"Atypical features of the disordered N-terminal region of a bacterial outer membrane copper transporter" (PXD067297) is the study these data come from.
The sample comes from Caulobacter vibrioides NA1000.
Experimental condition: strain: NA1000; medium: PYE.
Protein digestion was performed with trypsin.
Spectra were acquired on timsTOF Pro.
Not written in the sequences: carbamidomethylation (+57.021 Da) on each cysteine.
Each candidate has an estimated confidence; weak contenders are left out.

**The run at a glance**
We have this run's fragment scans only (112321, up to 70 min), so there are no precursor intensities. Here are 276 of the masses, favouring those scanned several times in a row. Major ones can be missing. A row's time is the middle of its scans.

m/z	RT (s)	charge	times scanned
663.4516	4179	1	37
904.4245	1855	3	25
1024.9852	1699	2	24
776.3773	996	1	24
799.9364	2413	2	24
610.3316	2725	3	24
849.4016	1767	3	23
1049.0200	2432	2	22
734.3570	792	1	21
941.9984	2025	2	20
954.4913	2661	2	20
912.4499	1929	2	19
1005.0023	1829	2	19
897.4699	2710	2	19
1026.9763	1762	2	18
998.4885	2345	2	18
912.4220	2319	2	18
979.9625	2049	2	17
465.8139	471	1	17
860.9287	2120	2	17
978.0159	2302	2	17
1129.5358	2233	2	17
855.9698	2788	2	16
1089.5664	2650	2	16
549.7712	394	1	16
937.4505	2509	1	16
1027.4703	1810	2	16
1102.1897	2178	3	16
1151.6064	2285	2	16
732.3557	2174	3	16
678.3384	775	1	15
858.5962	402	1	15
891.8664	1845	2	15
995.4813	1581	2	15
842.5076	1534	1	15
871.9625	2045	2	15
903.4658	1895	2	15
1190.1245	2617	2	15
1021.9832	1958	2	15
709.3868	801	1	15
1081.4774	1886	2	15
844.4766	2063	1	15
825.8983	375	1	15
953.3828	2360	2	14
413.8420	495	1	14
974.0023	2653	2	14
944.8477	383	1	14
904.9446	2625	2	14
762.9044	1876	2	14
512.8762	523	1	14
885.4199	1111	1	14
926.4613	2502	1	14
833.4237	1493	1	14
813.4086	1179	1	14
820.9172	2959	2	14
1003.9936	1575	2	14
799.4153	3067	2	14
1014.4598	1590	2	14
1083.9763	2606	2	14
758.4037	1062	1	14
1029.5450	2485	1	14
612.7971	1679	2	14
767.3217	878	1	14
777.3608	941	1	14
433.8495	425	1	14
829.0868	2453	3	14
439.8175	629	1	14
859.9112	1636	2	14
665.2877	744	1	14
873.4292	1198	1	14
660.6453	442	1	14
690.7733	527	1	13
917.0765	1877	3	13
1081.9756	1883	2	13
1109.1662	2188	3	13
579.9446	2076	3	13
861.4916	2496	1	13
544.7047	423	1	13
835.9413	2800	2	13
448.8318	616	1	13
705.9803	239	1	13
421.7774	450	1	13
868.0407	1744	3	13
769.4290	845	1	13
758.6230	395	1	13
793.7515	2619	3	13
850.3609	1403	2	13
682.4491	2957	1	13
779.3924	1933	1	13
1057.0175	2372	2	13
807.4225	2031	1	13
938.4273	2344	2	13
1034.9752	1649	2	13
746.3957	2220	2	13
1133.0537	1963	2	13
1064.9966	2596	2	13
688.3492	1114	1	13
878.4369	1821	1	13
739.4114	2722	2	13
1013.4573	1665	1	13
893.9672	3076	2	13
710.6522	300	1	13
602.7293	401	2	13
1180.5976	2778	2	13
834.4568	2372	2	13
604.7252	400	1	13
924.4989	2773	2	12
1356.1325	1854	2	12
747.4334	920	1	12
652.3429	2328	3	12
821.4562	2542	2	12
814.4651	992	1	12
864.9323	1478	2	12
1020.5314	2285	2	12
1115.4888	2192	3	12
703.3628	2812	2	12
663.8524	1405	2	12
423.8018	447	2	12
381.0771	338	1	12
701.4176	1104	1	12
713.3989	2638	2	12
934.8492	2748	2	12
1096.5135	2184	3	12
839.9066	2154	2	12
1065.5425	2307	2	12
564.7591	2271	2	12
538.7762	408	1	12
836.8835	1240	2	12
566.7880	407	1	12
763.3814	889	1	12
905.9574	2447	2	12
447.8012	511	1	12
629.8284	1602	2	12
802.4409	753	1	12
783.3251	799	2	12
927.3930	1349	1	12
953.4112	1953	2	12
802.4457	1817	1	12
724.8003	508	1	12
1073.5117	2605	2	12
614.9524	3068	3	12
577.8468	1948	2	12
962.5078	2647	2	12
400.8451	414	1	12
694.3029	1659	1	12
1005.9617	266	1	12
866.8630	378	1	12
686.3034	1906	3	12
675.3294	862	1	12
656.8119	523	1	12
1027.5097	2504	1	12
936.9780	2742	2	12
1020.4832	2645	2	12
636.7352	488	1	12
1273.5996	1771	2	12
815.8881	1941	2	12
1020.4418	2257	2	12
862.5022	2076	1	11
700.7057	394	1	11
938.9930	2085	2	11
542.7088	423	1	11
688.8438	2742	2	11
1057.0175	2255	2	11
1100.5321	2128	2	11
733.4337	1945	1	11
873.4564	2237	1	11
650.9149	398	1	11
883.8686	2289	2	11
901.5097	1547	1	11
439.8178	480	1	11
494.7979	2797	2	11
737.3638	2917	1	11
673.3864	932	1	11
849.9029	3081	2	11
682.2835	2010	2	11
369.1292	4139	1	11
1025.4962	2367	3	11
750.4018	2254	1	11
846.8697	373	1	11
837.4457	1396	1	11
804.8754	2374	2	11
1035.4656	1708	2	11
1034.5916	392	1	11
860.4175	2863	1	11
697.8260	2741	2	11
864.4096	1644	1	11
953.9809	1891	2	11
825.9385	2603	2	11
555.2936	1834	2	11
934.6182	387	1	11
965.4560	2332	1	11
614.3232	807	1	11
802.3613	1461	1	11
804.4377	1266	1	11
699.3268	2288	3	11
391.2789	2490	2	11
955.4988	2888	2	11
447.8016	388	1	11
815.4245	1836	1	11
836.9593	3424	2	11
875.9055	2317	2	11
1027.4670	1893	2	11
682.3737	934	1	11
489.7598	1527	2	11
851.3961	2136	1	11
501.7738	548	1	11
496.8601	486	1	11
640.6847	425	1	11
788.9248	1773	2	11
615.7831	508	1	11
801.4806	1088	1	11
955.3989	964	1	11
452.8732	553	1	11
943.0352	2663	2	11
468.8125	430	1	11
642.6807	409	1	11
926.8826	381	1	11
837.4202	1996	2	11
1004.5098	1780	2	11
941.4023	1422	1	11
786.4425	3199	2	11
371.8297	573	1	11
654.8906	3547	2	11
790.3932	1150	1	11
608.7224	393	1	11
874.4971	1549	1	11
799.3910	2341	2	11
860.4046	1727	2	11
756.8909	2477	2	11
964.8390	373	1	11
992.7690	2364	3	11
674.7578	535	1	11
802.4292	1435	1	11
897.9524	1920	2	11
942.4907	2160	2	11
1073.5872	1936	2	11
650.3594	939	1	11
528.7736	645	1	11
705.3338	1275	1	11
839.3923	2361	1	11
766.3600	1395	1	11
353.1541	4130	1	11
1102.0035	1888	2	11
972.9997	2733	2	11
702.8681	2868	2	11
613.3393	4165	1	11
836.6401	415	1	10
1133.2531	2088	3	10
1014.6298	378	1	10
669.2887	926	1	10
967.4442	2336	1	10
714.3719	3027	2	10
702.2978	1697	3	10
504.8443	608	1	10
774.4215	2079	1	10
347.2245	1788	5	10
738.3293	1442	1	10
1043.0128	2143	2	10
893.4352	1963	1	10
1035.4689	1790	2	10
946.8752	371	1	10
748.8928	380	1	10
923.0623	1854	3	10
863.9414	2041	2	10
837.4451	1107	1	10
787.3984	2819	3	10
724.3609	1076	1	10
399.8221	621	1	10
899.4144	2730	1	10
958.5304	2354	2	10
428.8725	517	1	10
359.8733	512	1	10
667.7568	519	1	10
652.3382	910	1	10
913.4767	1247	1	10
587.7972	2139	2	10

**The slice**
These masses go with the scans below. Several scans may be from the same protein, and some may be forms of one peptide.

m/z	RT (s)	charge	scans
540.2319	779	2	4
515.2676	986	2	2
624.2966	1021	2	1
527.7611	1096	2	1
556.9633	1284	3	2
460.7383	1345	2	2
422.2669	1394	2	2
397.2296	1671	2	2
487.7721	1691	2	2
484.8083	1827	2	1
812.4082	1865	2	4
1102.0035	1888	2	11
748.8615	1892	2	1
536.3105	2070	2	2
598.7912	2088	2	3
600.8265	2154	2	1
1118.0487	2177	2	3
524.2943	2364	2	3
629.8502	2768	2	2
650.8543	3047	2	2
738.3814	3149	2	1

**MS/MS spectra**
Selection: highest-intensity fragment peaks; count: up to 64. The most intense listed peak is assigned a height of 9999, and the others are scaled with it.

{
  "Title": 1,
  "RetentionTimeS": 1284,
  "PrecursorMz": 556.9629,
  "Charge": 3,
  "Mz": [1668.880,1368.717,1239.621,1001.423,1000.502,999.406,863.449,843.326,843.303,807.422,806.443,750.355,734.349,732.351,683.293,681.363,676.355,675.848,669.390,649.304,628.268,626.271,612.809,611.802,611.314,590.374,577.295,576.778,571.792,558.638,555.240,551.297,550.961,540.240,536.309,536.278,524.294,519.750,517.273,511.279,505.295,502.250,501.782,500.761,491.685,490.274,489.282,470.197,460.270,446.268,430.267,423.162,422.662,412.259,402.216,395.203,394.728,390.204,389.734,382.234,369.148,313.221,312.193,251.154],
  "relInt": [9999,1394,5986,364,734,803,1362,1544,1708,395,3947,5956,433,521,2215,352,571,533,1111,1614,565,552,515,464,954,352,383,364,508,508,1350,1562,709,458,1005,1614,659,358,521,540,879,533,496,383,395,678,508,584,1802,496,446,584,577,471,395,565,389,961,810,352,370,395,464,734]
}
Assignments:
390.204	y4
489.282	y5 +V
649.304	y6 +C
750.355	y7 +T
863.449	y8 +L
1000.502	y9 +H
500.761	y9 2+
536.278	y10 2+ +A
571.792	y11 2+ +A
1239.621	y12 +P
430.267	b4
669.390	b7 +PAA
806.443	b8 +H
460.270	b9 2+ +L
732.351	y7-H2O
611.314	y12-H2O 2+
611.802	y12-NH3 2+
675.848	y13-NH3 2+
412.259	b4-H2O
394.728	b8-H2O 2+
501.782	b10-H2O 2+
550.961	p-H2O 3+
551.297	p-NH3 3+
1668.880	p
490.274	int. PAAHL
676.355	y13-NH3 2+ isotope
Match: TSLKPAAHLTCVGASR, probability 99%
Source protein: Methylenetetrahydrofolate reductase (CCNA_02224, A0A0H3C9A8)

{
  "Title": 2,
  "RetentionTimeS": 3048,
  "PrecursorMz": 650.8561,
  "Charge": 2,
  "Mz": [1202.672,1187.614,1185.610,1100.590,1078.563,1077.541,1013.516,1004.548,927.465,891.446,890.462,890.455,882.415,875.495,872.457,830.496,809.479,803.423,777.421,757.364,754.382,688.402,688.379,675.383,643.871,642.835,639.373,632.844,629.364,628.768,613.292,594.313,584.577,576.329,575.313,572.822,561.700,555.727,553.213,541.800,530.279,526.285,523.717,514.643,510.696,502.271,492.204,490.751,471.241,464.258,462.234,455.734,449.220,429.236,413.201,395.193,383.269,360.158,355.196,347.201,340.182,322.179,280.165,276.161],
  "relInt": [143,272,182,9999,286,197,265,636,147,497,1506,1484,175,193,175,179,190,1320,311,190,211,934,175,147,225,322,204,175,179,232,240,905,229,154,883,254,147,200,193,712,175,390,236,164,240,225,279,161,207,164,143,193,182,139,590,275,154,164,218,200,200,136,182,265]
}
Assignments:
276.161	y2 +TR
347.201	y3 +A
462.234	y4 +D
575.313	y5 +L
688.402	y6 +I
803.423	y7 +D
890.455	y8 +S
502.271	y9 2+ +L
1100.590	y10 +P
1187.614	y11 +S
594.313	y11 2+
541.800	y10-H2O 2+
280.165	b3-H2O
413.201	int. PLSD
526.285	int. PLSDI
Match: LSPLSDILDATR, probability 99%
Source protein: MerR-family transcriptional regulator (CCNA_02822, A0A0H3CAT0)

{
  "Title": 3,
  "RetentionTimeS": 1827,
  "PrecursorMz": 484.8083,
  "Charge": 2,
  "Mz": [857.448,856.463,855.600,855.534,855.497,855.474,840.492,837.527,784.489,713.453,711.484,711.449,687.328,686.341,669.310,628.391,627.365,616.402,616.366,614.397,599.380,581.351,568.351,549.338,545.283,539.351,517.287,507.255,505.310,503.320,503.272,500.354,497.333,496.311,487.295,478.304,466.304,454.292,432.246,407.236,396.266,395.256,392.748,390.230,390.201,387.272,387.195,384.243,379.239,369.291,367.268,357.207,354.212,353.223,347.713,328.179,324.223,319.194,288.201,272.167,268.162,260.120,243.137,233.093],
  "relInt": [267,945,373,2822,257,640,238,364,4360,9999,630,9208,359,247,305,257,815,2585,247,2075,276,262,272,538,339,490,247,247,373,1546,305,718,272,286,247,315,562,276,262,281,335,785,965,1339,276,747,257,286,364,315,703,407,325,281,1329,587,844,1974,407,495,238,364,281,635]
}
Assignments:
319.194	y3 +TAK
390.230	y4 +A
503.320	y5 +I
616.402	y6 +L
713.453	y7 +P
784.489	y8 +A
392.748	y8 2+
855.534	y9 +A
353.223	b4
466.304	b5 +L
599.380	y6-NH3
384.243	y8-NH3 2+
837.527	y9-H2O
496.311	int. PLIAT
Match: IAAPLIATAK, probability 99%
Source protein: Methyl-accepting chemotaxis protein (CCNA_00348, A0A0H3C535)

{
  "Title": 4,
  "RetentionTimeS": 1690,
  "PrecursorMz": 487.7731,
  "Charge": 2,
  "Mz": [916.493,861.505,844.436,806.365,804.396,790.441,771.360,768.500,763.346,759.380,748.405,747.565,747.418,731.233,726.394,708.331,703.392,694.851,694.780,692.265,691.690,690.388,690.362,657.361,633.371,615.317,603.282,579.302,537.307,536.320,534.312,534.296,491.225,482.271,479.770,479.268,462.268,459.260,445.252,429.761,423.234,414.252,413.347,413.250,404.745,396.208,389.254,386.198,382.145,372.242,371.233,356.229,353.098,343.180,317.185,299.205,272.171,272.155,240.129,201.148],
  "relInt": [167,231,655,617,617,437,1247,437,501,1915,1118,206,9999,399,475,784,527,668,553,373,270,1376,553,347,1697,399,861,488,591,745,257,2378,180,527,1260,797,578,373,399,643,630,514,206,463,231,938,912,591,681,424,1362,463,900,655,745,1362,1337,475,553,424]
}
Assignments:
272.171	y2 +PR
371.233	y3 +V
534.296	y4 +Y
633.371	y5 +V
317.185	y5 2+
690.388	y6 +G
747.418	y7 +G
459.260	y9 2+ +GI
423.234	b6-H2O
479.268	p-NH3 2+
Match: GGIGGVYVPR, probability 99%
Source protein: Methylenetetrahydrofolate reductase (CCNA_02224, A0A0H3C9A8)

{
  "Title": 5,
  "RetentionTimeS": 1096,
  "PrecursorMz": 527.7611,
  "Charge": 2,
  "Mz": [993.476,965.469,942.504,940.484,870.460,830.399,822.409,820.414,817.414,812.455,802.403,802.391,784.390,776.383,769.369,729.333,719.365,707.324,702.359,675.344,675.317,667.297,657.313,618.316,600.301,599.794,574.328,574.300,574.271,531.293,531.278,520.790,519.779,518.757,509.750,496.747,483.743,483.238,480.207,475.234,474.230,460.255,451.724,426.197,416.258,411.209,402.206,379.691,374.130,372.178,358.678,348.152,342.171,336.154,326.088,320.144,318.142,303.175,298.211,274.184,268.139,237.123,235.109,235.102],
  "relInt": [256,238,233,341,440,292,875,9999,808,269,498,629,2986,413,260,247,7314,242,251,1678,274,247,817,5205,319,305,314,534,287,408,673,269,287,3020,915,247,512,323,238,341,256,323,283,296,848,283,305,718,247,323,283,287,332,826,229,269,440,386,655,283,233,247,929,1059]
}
Assignments:
303.175	y2 +QR
416.258	y3 +L
531.293	y4 +D
618.316	y5 +S
719.365	y6 +T
820.414	y7 +T
235.109	b2 +AY
336.154	b3 +T
600.301	y5-H2O
802.403	y7-H2O
402.206	y7-NH3 2+
965.469	y8-H2O
483.238	y8-H2O 2+
318.142	b3-H2O
518.757	p-H2O 2+
Match: AYTTSDLQR, probability 99%
Source protein: Phosphate-specific transport system accessory protein PhoU homolog (phoU, B8GYG5)

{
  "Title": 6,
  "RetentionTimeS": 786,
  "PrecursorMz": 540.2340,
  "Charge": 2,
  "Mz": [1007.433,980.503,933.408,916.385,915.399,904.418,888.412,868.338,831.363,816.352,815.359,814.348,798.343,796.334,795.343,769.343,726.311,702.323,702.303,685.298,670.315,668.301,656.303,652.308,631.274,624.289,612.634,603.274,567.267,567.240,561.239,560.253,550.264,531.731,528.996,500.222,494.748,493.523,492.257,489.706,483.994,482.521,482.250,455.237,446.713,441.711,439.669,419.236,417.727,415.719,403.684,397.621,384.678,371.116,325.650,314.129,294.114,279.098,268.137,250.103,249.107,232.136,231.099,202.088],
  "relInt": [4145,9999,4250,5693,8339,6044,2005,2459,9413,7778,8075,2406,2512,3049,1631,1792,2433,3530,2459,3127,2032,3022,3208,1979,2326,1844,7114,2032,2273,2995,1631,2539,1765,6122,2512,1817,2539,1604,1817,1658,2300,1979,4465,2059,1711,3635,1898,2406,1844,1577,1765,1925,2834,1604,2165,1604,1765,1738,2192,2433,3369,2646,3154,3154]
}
Assignments:
249.107	y2 +TE
815.359	y8
916.385	y9 +T
560.253	b5
631.274	b6 +A
702.323	b7 +A
831.363	b8 +E
231.099	y2-H2O
531.731	p-NH3 2+
Match: YTTGHAAETE, probability 99%
Source protein: Methyl-accepting chemotaxis protein (CCNA_00348, A0A0H3C535)

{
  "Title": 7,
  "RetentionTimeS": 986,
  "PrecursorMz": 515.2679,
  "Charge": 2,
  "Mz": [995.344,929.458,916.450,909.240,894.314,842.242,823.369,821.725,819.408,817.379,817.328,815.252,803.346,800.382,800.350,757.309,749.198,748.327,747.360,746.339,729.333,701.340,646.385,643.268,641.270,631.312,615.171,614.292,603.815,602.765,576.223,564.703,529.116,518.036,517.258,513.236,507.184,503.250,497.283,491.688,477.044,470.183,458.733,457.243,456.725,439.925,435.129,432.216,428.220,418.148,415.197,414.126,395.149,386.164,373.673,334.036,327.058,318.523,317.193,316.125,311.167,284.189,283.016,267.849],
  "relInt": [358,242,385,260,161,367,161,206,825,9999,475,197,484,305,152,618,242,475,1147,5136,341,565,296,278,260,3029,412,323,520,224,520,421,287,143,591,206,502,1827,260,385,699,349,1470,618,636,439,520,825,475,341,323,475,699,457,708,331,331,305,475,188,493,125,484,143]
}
Assignments:
317.193	y3 +AAR
432.216	y4 +D
503.250	y5 +A
631.312	y6 +Q
746.339	y7 +D
373.673	y7 2+
817.379	y8 +A
916.450	y9 +V
458.733	y9 2+
415.197	y4-NH3
614.292	y6-NH3
800.350	y8-NH3
386.164	int. ADQA
Match: LVADQADAAR, probability 99%
Source protein: Death on curing toxin protein doc (doc, A0A0H3CDD2)

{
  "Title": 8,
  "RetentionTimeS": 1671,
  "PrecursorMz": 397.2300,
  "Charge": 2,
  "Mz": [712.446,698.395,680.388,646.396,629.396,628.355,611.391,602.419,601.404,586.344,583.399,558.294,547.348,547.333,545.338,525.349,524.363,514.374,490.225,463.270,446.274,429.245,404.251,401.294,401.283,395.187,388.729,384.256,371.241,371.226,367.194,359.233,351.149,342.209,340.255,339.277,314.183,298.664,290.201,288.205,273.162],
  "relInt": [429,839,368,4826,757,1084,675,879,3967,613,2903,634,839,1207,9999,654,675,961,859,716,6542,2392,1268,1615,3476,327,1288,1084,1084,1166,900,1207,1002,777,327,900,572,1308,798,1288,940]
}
Assignments:
288.205	y2 +LR
359.233	y3 +A
446.274	y4 +S
545.338	y5 +V
646.396	y6 +T
342.209	y3-NH3
429.245	y4-NH3
Match: FTVSALR, probability 99%
Source protein: CDP-diacylglycerol--glycerol-3-phosphate 3-phosphatidyltransferase (CCNA_03002, A0A0H3CAH8)

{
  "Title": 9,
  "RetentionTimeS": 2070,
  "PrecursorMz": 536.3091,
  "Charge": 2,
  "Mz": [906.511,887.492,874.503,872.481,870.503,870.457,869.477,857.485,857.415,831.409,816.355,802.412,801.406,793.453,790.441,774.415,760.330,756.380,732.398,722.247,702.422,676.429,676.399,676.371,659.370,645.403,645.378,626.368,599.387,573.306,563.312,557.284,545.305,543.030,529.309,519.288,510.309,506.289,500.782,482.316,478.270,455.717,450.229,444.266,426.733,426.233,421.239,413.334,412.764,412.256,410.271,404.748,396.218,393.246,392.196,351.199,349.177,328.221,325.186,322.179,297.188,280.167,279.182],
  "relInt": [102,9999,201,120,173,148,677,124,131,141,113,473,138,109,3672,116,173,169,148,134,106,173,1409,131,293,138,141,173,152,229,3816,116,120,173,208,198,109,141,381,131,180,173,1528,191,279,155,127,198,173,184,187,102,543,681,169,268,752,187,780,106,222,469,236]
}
Assignments:
349.177	y3 +SSR
450.229	y4 +T
563.312	y5 +L
676.399	y6 +I
790.441	y7 +N
887.492	y8 +P
396.218	b4
545.305	y5-H2O
659.370	y6-NH3
869.477	y8-H2O
870.457	y8-NH3
793.453	b8-NH3
325.186	int. LPN
328.221	int. ILT
Match: ALPNILTSSR, probability 99%
Source protein: CDP-diacylglycerol--glycerol-3-phosphate 3-phosphatidyltransferase (CCNA_03002, A0A0H3CAH8)

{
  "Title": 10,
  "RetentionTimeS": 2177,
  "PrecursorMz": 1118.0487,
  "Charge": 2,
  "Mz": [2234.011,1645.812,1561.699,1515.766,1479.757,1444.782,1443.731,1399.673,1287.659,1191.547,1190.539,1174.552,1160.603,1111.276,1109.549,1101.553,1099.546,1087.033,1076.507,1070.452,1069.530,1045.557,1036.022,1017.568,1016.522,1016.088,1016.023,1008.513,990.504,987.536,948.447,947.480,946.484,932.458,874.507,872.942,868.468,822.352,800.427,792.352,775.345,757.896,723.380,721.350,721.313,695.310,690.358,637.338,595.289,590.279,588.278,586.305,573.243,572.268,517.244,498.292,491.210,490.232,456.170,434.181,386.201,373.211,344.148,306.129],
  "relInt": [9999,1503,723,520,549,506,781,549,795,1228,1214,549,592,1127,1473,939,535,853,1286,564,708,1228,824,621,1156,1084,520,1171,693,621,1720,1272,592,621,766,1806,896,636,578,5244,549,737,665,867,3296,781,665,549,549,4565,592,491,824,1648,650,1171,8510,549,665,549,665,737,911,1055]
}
Assignments:
306.129	y3 +TGE
434.181	y4 +Q
491.210	y5 +G
590.279	y6 +V
721.313	y7 +M
792.352	y8 +A
948.447	y10 +GV
1076.507	y11 +Q
1190.539	y12 +N
690.358	b7
946.484	b9 +QQ
1045.557	b10 +V
1287.659	b12 +NQ
1443.731	b14 +GV
1645.812	b16 +AM
572.268	y6-H2O
573.243	y6-NH3
1399.673	y14-H2O
498.292	b5-H2O
800.427	b8-H2O
1109.549	p-NH3 2+
386.201	int. VGQT
1191.547	y12 isotope
Match: TLISTSSQQVNQGVAMVGQTGE, probability 99%
Source protein: Methyl-accepting chemotaxis protein (CCNA_00348, A0A0H3C535)

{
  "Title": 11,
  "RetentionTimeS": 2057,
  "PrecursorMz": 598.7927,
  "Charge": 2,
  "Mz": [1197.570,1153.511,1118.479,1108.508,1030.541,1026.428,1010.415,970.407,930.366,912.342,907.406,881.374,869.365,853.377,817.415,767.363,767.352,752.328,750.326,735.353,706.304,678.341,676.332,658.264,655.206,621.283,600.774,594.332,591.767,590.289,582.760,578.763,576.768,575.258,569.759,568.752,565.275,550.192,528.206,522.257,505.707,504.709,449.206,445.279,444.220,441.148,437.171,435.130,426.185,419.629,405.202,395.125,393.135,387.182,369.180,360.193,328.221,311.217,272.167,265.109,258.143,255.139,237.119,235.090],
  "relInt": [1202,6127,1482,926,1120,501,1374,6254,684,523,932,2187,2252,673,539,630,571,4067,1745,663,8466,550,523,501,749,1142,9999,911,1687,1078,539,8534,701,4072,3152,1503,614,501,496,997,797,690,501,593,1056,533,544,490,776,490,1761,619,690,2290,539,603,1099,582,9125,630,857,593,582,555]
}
Assignments:
272.167	y2 +PR
444.220	y4 +GD
575.258	y5 +M
706.304	y6 +M
869.365	y7 +Y
970.407	y8 +T
328.221	b3 +LLT
426.185	y7-H2O 2+
735.353	b6-H2O
907.406	b8-H2O
590.289	p-NH3 2+
Match: LLTYMMGDPR, probability 99%
Source protein: Phosphate-specific transport system accessory protein PhoU homolog (phoU, B8GYG5)

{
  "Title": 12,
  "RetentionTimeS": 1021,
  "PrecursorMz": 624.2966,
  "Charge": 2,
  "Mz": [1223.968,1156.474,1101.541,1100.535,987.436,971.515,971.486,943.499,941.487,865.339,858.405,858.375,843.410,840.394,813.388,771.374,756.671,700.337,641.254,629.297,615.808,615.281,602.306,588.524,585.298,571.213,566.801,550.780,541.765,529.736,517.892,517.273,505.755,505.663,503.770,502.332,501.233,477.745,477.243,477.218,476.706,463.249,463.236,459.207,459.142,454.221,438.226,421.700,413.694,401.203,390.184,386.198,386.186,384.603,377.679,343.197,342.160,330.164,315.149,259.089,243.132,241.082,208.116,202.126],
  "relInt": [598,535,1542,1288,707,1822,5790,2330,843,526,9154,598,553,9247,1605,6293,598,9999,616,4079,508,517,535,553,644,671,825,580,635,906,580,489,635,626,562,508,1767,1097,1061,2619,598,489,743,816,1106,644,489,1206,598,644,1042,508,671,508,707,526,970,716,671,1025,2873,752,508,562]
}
Assignments:
390.184	y3 +LEE
477.218	y4 +S
501.233	b4
629.297	b5 +Q
315.149	b5 2+
700.337	b6 +A
771.374	b7 +A
386.186	b7 2+
858.405	b8 +S
971.486	b9 +L
1100.535	b10 +E
550.780	b10 2+
259.089	y2-H2O
459.207	y4-H2O
858.375	y8-NH3
987.436	y9-NH3
342.160	b6-NH3 2+
377.679	b7-NH3 2+
840.394	b8-H2O
477.243	b9-H2O 2+
477.745	b9-NH3 2+
541.765	b10-H2O 2+
615.281	p-H2O 2+
243.132	int. LE
330.164	int. SLE
343.197	int. AASL
401.203	int. ASLE
1101.541	b10 isotope
Match: RSEQQAASLEE, probability 99%
Source protein: Methyl-accepting chemotaxis protein (CCNA_00348, A0A0H3C535)

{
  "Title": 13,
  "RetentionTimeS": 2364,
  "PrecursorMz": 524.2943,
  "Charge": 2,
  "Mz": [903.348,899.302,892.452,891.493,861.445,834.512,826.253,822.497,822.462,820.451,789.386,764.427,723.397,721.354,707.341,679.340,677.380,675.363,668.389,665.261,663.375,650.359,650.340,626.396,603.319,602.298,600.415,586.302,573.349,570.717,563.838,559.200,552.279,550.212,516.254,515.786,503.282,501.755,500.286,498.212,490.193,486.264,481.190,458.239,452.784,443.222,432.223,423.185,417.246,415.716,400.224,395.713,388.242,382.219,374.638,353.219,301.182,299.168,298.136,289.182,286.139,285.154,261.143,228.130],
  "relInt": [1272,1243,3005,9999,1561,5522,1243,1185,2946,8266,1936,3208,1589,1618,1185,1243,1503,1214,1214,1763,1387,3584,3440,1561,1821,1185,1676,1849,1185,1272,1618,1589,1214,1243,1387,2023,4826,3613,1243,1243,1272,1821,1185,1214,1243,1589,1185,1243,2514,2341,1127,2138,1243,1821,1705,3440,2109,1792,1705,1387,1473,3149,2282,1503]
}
Assignments:
289.182	y3 +AAK
503.282	y5 +DV
650.359	y6 +F
382.219	y7 2+ +L
820.451	y8 +G
891.493	y9 +A
228.130	b3 +GVA
285.154	b4 +G
486.264	y5-NH3
515.786	p-NH3 2+
286.139	int. DVA
Match: GVAGLFDVAAK, probability 99%
Source protein: Outer membrane lipoprotein (CCNA_03806, A0A0H3CCK7)

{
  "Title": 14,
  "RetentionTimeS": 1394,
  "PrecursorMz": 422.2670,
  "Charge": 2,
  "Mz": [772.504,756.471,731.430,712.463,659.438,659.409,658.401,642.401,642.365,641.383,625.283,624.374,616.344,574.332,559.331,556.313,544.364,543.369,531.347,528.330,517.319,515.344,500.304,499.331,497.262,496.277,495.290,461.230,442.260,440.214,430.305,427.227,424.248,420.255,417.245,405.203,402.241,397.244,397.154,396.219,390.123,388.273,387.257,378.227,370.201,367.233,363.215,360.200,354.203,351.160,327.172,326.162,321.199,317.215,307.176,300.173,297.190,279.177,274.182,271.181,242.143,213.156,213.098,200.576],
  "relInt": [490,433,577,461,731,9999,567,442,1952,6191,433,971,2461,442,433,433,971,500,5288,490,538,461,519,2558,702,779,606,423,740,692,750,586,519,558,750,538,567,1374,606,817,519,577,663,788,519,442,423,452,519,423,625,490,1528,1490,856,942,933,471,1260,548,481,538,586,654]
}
Assignments:
317.215	y3 +VAK
430.305	y4 +I
531.347	y5 +T
659.409	y6 +Q
772.504	y7 +L
321.199	y6-H2O 2+
396.219	b4-H2O
Match: ALQTIVAK, probability 98%
Source protein: Methyl-accepting chemotaxis protein (CCNA_00348, A0A0H3C535)

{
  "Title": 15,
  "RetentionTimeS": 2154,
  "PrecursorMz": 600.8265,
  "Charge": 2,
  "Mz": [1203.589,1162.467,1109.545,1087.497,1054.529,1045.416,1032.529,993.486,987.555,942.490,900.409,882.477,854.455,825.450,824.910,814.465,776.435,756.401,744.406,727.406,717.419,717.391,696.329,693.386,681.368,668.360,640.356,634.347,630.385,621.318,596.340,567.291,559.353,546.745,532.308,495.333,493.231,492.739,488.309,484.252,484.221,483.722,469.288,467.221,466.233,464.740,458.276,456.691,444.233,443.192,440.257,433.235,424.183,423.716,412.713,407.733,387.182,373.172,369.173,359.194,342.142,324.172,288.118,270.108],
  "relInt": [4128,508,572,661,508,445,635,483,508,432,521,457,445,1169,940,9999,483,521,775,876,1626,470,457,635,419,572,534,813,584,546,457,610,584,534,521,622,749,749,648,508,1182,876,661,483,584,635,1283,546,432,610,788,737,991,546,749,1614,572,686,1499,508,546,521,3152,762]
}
Assignments:
488.309	y4
559.353	y5 +A
630.385	y6 +A
717.419	y7 +S
814.465	y8 +P
407.733	y8 2+
288.118	b3 +EAS
387.182	b4 +V
1054.529	b11
270.108	b3-H2O
369.173	b4-H2O
466.233	b5-H2O
359.194	a4
Match: EASVPSAADLLK, probability 99%
Source protein: MerR-family transcriptional regulator (CCNA_02822, A0A0H3CAT0)

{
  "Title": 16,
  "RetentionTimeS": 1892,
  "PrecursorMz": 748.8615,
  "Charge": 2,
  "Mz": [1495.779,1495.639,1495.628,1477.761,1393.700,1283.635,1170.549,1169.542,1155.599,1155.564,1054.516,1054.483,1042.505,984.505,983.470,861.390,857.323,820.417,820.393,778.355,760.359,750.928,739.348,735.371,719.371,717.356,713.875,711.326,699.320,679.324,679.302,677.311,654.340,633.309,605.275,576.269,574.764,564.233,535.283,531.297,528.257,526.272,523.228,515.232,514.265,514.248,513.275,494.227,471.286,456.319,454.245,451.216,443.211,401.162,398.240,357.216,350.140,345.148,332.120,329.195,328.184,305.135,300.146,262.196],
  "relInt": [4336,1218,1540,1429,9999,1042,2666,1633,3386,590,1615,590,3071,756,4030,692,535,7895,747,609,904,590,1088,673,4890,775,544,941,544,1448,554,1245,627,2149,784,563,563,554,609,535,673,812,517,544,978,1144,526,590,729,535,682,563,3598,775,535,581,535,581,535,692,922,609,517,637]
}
Compared with scan 5, the neutral mass is about 442.20 Da heavier. Recurring here: that scan's y4, y6 and y7. Shifted by that mass: scan 5's b2 to 677.311 (b6 here), b3 to 778.355 (b7 here).
Assignments:
531.297	y4
719.371	y6 +TS
820.417	y7 +T
983.470	y8 +Y
1054.516	y9 +A
1169.542	y10 +D
328.184	b3 +DVL
443.211	b4 +D
514.248	b5 +A
677.311	b6 +Y
778.355	b7 +T
513.275	y4-H2O
514.265	y4-NH3
576.269	y10-H2O 2+
633.309	y11-NH3 2+
760.359	b7-H2O
861.390	b8-H2O
Match: DVLDAYTTSDLQR, probability 99%
Source protein: Phosphate-specific transport system accessory protein PhoU homolog (phoU, B8GYG5)

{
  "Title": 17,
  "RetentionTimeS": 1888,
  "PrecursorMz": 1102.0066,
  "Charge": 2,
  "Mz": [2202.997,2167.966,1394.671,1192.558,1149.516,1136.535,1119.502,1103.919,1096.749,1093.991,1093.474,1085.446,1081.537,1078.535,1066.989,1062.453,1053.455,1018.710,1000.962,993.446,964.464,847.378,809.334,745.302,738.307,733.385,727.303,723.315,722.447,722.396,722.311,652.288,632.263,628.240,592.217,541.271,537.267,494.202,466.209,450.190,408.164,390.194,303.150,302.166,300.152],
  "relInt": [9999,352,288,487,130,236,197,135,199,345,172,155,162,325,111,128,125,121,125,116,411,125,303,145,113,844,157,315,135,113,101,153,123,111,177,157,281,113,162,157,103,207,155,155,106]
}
Assignments: none made
Match: not identified

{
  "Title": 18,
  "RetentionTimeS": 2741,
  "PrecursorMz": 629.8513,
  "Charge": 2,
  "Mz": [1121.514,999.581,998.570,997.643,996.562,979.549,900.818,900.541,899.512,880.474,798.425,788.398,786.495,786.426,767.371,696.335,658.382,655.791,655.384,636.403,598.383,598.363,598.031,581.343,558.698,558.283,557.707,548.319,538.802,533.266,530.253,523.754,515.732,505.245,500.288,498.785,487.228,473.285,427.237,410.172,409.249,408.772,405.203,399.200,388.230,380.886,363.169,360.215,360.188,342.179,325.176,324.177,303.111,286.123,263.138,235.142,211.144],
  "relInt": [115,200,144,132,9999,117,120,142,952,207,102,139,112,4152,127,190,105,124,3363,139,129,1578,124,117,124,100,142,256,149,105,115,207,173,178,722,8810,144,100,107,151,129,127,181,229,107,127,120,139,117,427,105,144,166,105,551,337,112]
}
Assignments:
388.230	y3 +NVR
598.363	y5 +PL
655.384	y6 +G
786.426	y7 +M
899.512	y8 +L
996.562	y9 +P
498.785	y9 2+
548.319	y10 2+ +V
263.138	b2 +YV
360.188	b3 +P
581.343	y5-NH3
342.179	b3-H2O
235.142	a2
211.144	int. PL
286.123	int. MGP
Match: YVPLMGPLNVR, probability 99%
Source protein: Outer membrane lipoprotein (CCNA_03806, A0A0H3CCK7)

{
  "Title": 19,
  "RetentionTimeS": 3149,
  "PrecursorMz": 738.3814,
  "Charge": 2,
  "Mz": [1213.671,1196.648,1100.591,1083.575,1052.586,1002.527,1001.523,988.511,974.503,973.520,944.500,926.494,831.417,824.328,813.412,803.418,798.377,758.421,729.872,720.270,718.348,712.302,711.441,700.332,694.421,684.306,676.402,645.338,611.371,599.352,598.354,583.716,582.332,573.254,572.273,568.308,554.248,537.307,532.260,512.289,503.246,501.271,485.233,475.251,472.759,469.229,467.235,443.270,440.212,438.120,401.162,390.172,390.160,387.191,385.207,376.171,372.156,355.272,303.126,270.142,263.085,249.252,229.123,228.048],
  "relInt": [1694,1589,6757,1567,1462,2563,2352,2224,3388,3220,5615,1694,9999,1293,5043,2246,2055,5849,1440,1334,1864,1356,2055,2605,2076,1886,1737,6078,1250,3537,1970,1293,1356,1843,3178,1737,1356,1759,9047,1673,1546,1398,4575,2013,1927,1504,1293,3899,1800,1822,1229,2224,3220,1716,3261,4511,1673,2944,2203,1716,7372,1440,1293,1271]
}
Assignments:
263.085	y2 +DE
376.171	y3 +I
532.260	y5 +GV
645.338	y6 +I
758.421	y7 +I
973.520	y9 +SQ
303.126	b3 +SSQ
390.160	b4 +S
503.246	b5 +I
831.417	b8 +SQI
944.500	b9 +I
1001.523	b10 +G
1100.591	b11 +V
1213.671	b12 +I
372.156	b4-H2O
485.233	b5-H2O
572.273	b6-H2O
573.254	b6-NH3
700.332	b7-H2O
813.412	b8-H2O
926.494	b9-H2O
1083.575	b11-NH3
1196.648	b12-NH3
475.251	a5
803.418	a8
729.872	p-NH3 2+
385.207	int. GVID
1002.527	b10 isotope
Match: SSQSISQIIGVIDE, probability 99%
Source protein: Methyl-accepting chemotaxis protein (CCNA_00348, A0A0H3C535)

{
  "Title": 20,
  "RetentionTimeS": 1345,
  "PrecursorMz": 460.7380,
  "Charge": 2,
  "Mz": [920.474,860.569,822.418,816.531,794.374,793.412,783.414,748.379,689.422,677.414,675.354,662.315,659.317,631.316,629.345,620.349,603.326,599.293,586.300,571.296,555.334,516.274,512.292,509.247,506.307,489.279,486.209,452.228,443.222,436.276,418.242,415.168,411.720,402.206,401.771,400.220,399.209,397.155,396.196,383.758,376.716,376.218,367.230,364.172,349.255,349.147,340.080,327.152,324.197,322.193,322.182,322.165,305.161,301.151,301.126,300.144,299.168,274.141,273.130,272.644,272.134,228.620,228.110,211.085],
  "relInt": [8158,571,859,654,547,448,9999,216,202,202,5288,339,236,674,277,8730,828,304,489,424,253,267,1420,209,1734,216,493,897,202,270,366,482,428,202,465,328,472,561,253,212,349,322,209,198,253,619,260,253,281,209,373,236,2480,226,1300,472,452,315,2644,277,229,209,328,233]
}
Assignments:
322.182	y2 +FR
506.307	y4 +AI
620.349	y5 +N
783.414	y6 +Y
301.126	b2 +HY
415.168	b3 +N
486.209	b4 +A
599.293	b5 +I
305.161	y2-NH3
418.242	y3-NH3
489.279	y4-NH3
603.326	y5-NH3
397.155	b3-H2O
273.130	a2
571.296	a5
452.228	p-NH3 2+
920.474	p
299.168	int. NAI
349.147	int. YNA
Match: HYNAIFR, probability 98%
Source protein: Phosphate-specific transport system accessory protein PhoU homolog (phoU, B8GYG5)

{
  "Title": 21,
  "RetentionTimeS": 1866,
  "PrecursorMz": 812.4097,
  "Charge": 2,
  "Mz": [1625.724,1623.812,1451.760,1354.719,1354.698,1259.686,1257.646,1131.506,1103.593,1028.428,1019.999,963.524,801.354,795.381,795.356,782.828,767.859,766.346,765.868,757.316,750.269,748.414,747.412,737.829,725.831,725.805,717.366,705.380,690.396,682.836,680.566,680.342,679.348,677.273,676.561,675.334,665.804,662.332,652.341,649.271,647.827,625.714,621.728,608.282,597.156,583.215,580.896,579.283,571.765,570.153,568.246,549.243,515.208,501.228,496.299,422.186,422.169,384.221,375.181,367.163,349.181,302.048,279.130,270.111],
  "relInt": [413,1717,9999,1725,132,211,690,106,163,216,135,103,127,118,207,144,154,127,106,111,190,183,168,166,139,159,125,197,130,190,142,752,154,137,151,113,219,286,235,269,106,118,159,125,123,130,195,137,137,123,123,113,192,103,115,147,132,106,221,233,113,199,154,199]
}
Assignments:
690.396	y6
747.412	y7 +G
1103.593	y11
1257.646	y13 +PG
1354.719	y14 +P
1451.760	y15 +P
270.111	b3 +GDP
367.163	b4 +P
1623.812	p
Match: GDPPPGEGGIGGVYVPR, probability 90%
Source protein: Methylenetetrahydrofolate reductase (CCNA_02224, A0A0H3C9A8)

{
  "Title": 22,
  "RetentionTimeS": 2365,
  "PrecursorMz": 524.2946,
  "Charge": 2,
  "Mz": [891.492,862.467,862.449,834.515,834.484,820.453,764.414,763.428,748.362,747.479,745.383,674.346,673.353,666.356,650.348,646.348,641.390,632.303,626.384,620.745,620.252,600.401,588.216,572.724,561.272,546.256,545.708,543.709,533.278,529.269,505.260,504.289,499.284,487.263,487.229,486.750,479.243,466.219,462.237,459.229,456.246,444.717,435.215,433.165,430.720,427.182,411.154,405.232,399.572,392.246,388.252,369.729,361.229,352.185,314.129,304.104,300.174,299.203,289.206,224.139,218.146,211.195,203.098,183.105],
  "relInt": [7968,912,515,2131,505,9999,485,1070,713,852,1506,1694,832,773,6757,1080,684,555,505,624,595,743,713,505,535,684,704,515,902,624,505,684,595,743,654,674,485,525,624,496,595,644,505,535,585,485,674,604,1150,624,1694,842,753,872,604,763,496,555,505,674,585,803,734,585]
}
Same precursor as scan 13 and at about the same time. The peaks in common include scan 13's y6, y8 and y9.
Assignments:
218.146	y2 +AK
388.252	y4 +VA
650.348	y6 +FD
763.428	y7 +L
820.453	y8 +G
891.492	y9 +A
487.263	y10-NH3 2+
Match: GVAGLFDVAAK, probability 99%
Source protein: Outer membrane lipoprotein (CCNA_03806, A0A0H3CCK7)

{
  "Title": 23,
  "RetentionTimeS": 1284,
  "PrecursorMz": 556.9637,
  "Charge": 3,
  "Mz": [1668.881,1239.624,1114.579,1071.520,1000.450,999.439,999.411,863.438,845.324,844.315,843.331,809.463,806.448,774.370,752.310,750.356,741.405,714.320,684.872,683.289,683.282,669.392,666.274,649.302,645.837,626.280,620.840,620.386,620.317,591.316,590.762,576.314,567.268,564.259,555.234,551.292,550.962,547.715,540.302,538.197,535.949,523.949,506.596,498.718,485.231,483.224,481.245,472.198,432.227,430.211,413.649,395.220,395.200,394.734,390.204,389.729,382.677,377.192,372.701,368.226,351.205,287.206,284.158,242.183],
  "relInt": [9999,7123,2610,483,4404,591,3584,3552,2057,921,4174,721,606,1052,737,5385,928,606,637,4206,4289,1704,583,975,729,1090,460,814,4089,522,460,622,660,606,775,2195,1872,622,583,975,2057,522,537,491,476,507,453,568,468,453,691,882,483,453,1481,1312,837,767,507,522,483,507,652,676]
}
Same precursor as scan 1 and at about the same time. The peaks in common include scan 1's b7, b8, y4, y6, y7, y8 and y12.
Assignments:
390.204	y4
649.302	y6 +CV
750.356	y7 +T
863.438	y8 +L
432.227	y8 2+
1071.520	y10 +AH
1239.624	y12 +PA
620.317	y12 2+
669.392	b7
806.448	b8 +H
284.158	b3-H2O
395.220	b8-NH3 2+
550.962	p-H2O 3+
551.292	p-NH3 3+
1668.881	p
368.226	int. KPAA
377.192	int. PAAH
Match: TSLKPAAHLTCVGASR, probability 90%
Source protein: Methylenetetrahydrofolate reductase (CCNA_02224, A0A0H3C9A8)

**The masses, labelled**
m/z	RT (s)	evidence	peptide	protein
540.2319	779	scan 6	YTTGHAAETE	Methyl-accepting chemotaxis protein (A0A0H3C535)
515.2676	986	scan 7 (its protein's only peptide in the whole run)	LVADQADAAR	doc (rests on one peptide)
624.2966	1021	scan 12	RSEQQAASLEE	Methyl-accepting chemotaxis protein (A0A0H3C535)
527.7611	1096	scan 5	AYTTSDLQR	phoU
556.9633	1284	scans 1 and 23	TSLKPAAHLTCVGASR	Methylenetetrahydrofolate reductase (A0A0H3C9A8)
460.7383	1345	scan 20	HYNAIFR	phoU
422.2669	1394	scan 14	ALQTIVAK	Methyl-accepting chemotaxis protein (A0A0H3C535)
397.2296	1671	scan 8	FTVSALR	CDP-diacylglycerol--glycerol-3-phosphate 3-phosphatidyltransferase (A0A0H3CAH8)
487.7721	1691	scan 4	GGIGGVYVPR	Methylenetetrahydrofolate reductase (A0A0H3C9A8)
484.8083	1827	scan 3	IAAPLIATAK	Methyl-accepting chemotaxis protein (A0A0H3C535)
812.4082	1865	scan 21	GDPPPGEGGIGGVYVPR	Methylenetetrahydrofolate reductase (A0A0H3C9A8)
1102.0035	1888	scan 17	not assigned	-
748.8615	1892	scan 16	DVLDAYTTSDLQR	phoU
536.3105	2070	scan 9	ALPNILTSSR	CDP-diacylglycerol--glycerol-3-phosphate 3-phosphatidyltransferase (A0A0H3CAH8)
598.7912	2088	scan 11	LLTYMMGDPR	phoU
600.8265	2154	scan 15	EASVPSAADLLK	MerR-family transcriptional regulator (A0A0H3CAT0)
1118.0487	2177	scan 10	TLISTSSQQVNQGVAMVGQTGE	Methyl-accepting chemotaxis protein (A0A0H3C535)
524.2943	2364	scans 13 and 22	GVAGLFDVAAK	Outer membrane lipoprotein (A0A0H3CCK7)
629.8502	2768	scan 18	YVPLMGPLNVR	Outer membrane lipoprotein (A0A0H3CCK7)
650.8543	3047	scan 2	LSPLSDILDATR	MerR-family transcriptional regulator (A0A0H3CAT0)
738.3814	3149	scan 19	SSQSISQIIGVIDE	Methyl-accepting chemotaxis protein (A0A0H3C535)

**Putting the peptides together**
- Scans 1, 4, 21 and 23: 3 peptides of Methylenetetrahydrofolate reductase (CCNA_02224, A0A0H3C9A8). These scans cover residues 81-96 and 119-135 of its 314 residues.
- Scans 2 and 15: 2 peptides of MerR-family transcriptional regulator (CCNA_02822, A0A0H3CAT0). These scans cover residues 22-33 and 165-176 of its 284 residues.
- Scans 3, 6, 10, 12, 14 and 19: 6 peptides of Methyl-accepting chemotaxis protein (CCNA_00348, A0A0H3C535). These scans cover residues 164-173, 213-222, 370-380, 433-446 and 495-524 of its 667 residues.
- Scans 5, 11, 16 and 20: 4 peptides of Phosphate-specific transport system accessory protein PhoU homolog (phoU, B8GYG5). These scans cover residues 137-149, 163-169 and 171-180 of its 230 residues.
- Scans 8 and 9: 2 peptides of CDP-diacylglycerol--glycerol-3-phosphate 3-phosphatidyltransferase (CCNA_03002, A0A0H3CAH8). These scans cover residues 3-12 and 117-123 of its 205 residues.
- Scans 13, 18 and 22: 2 peptides of Outer membrane lipoprotein (CCNA_03806, A0A0H3CCK7). These scans cover residues 141-151 and 177-187 of its 286 residues.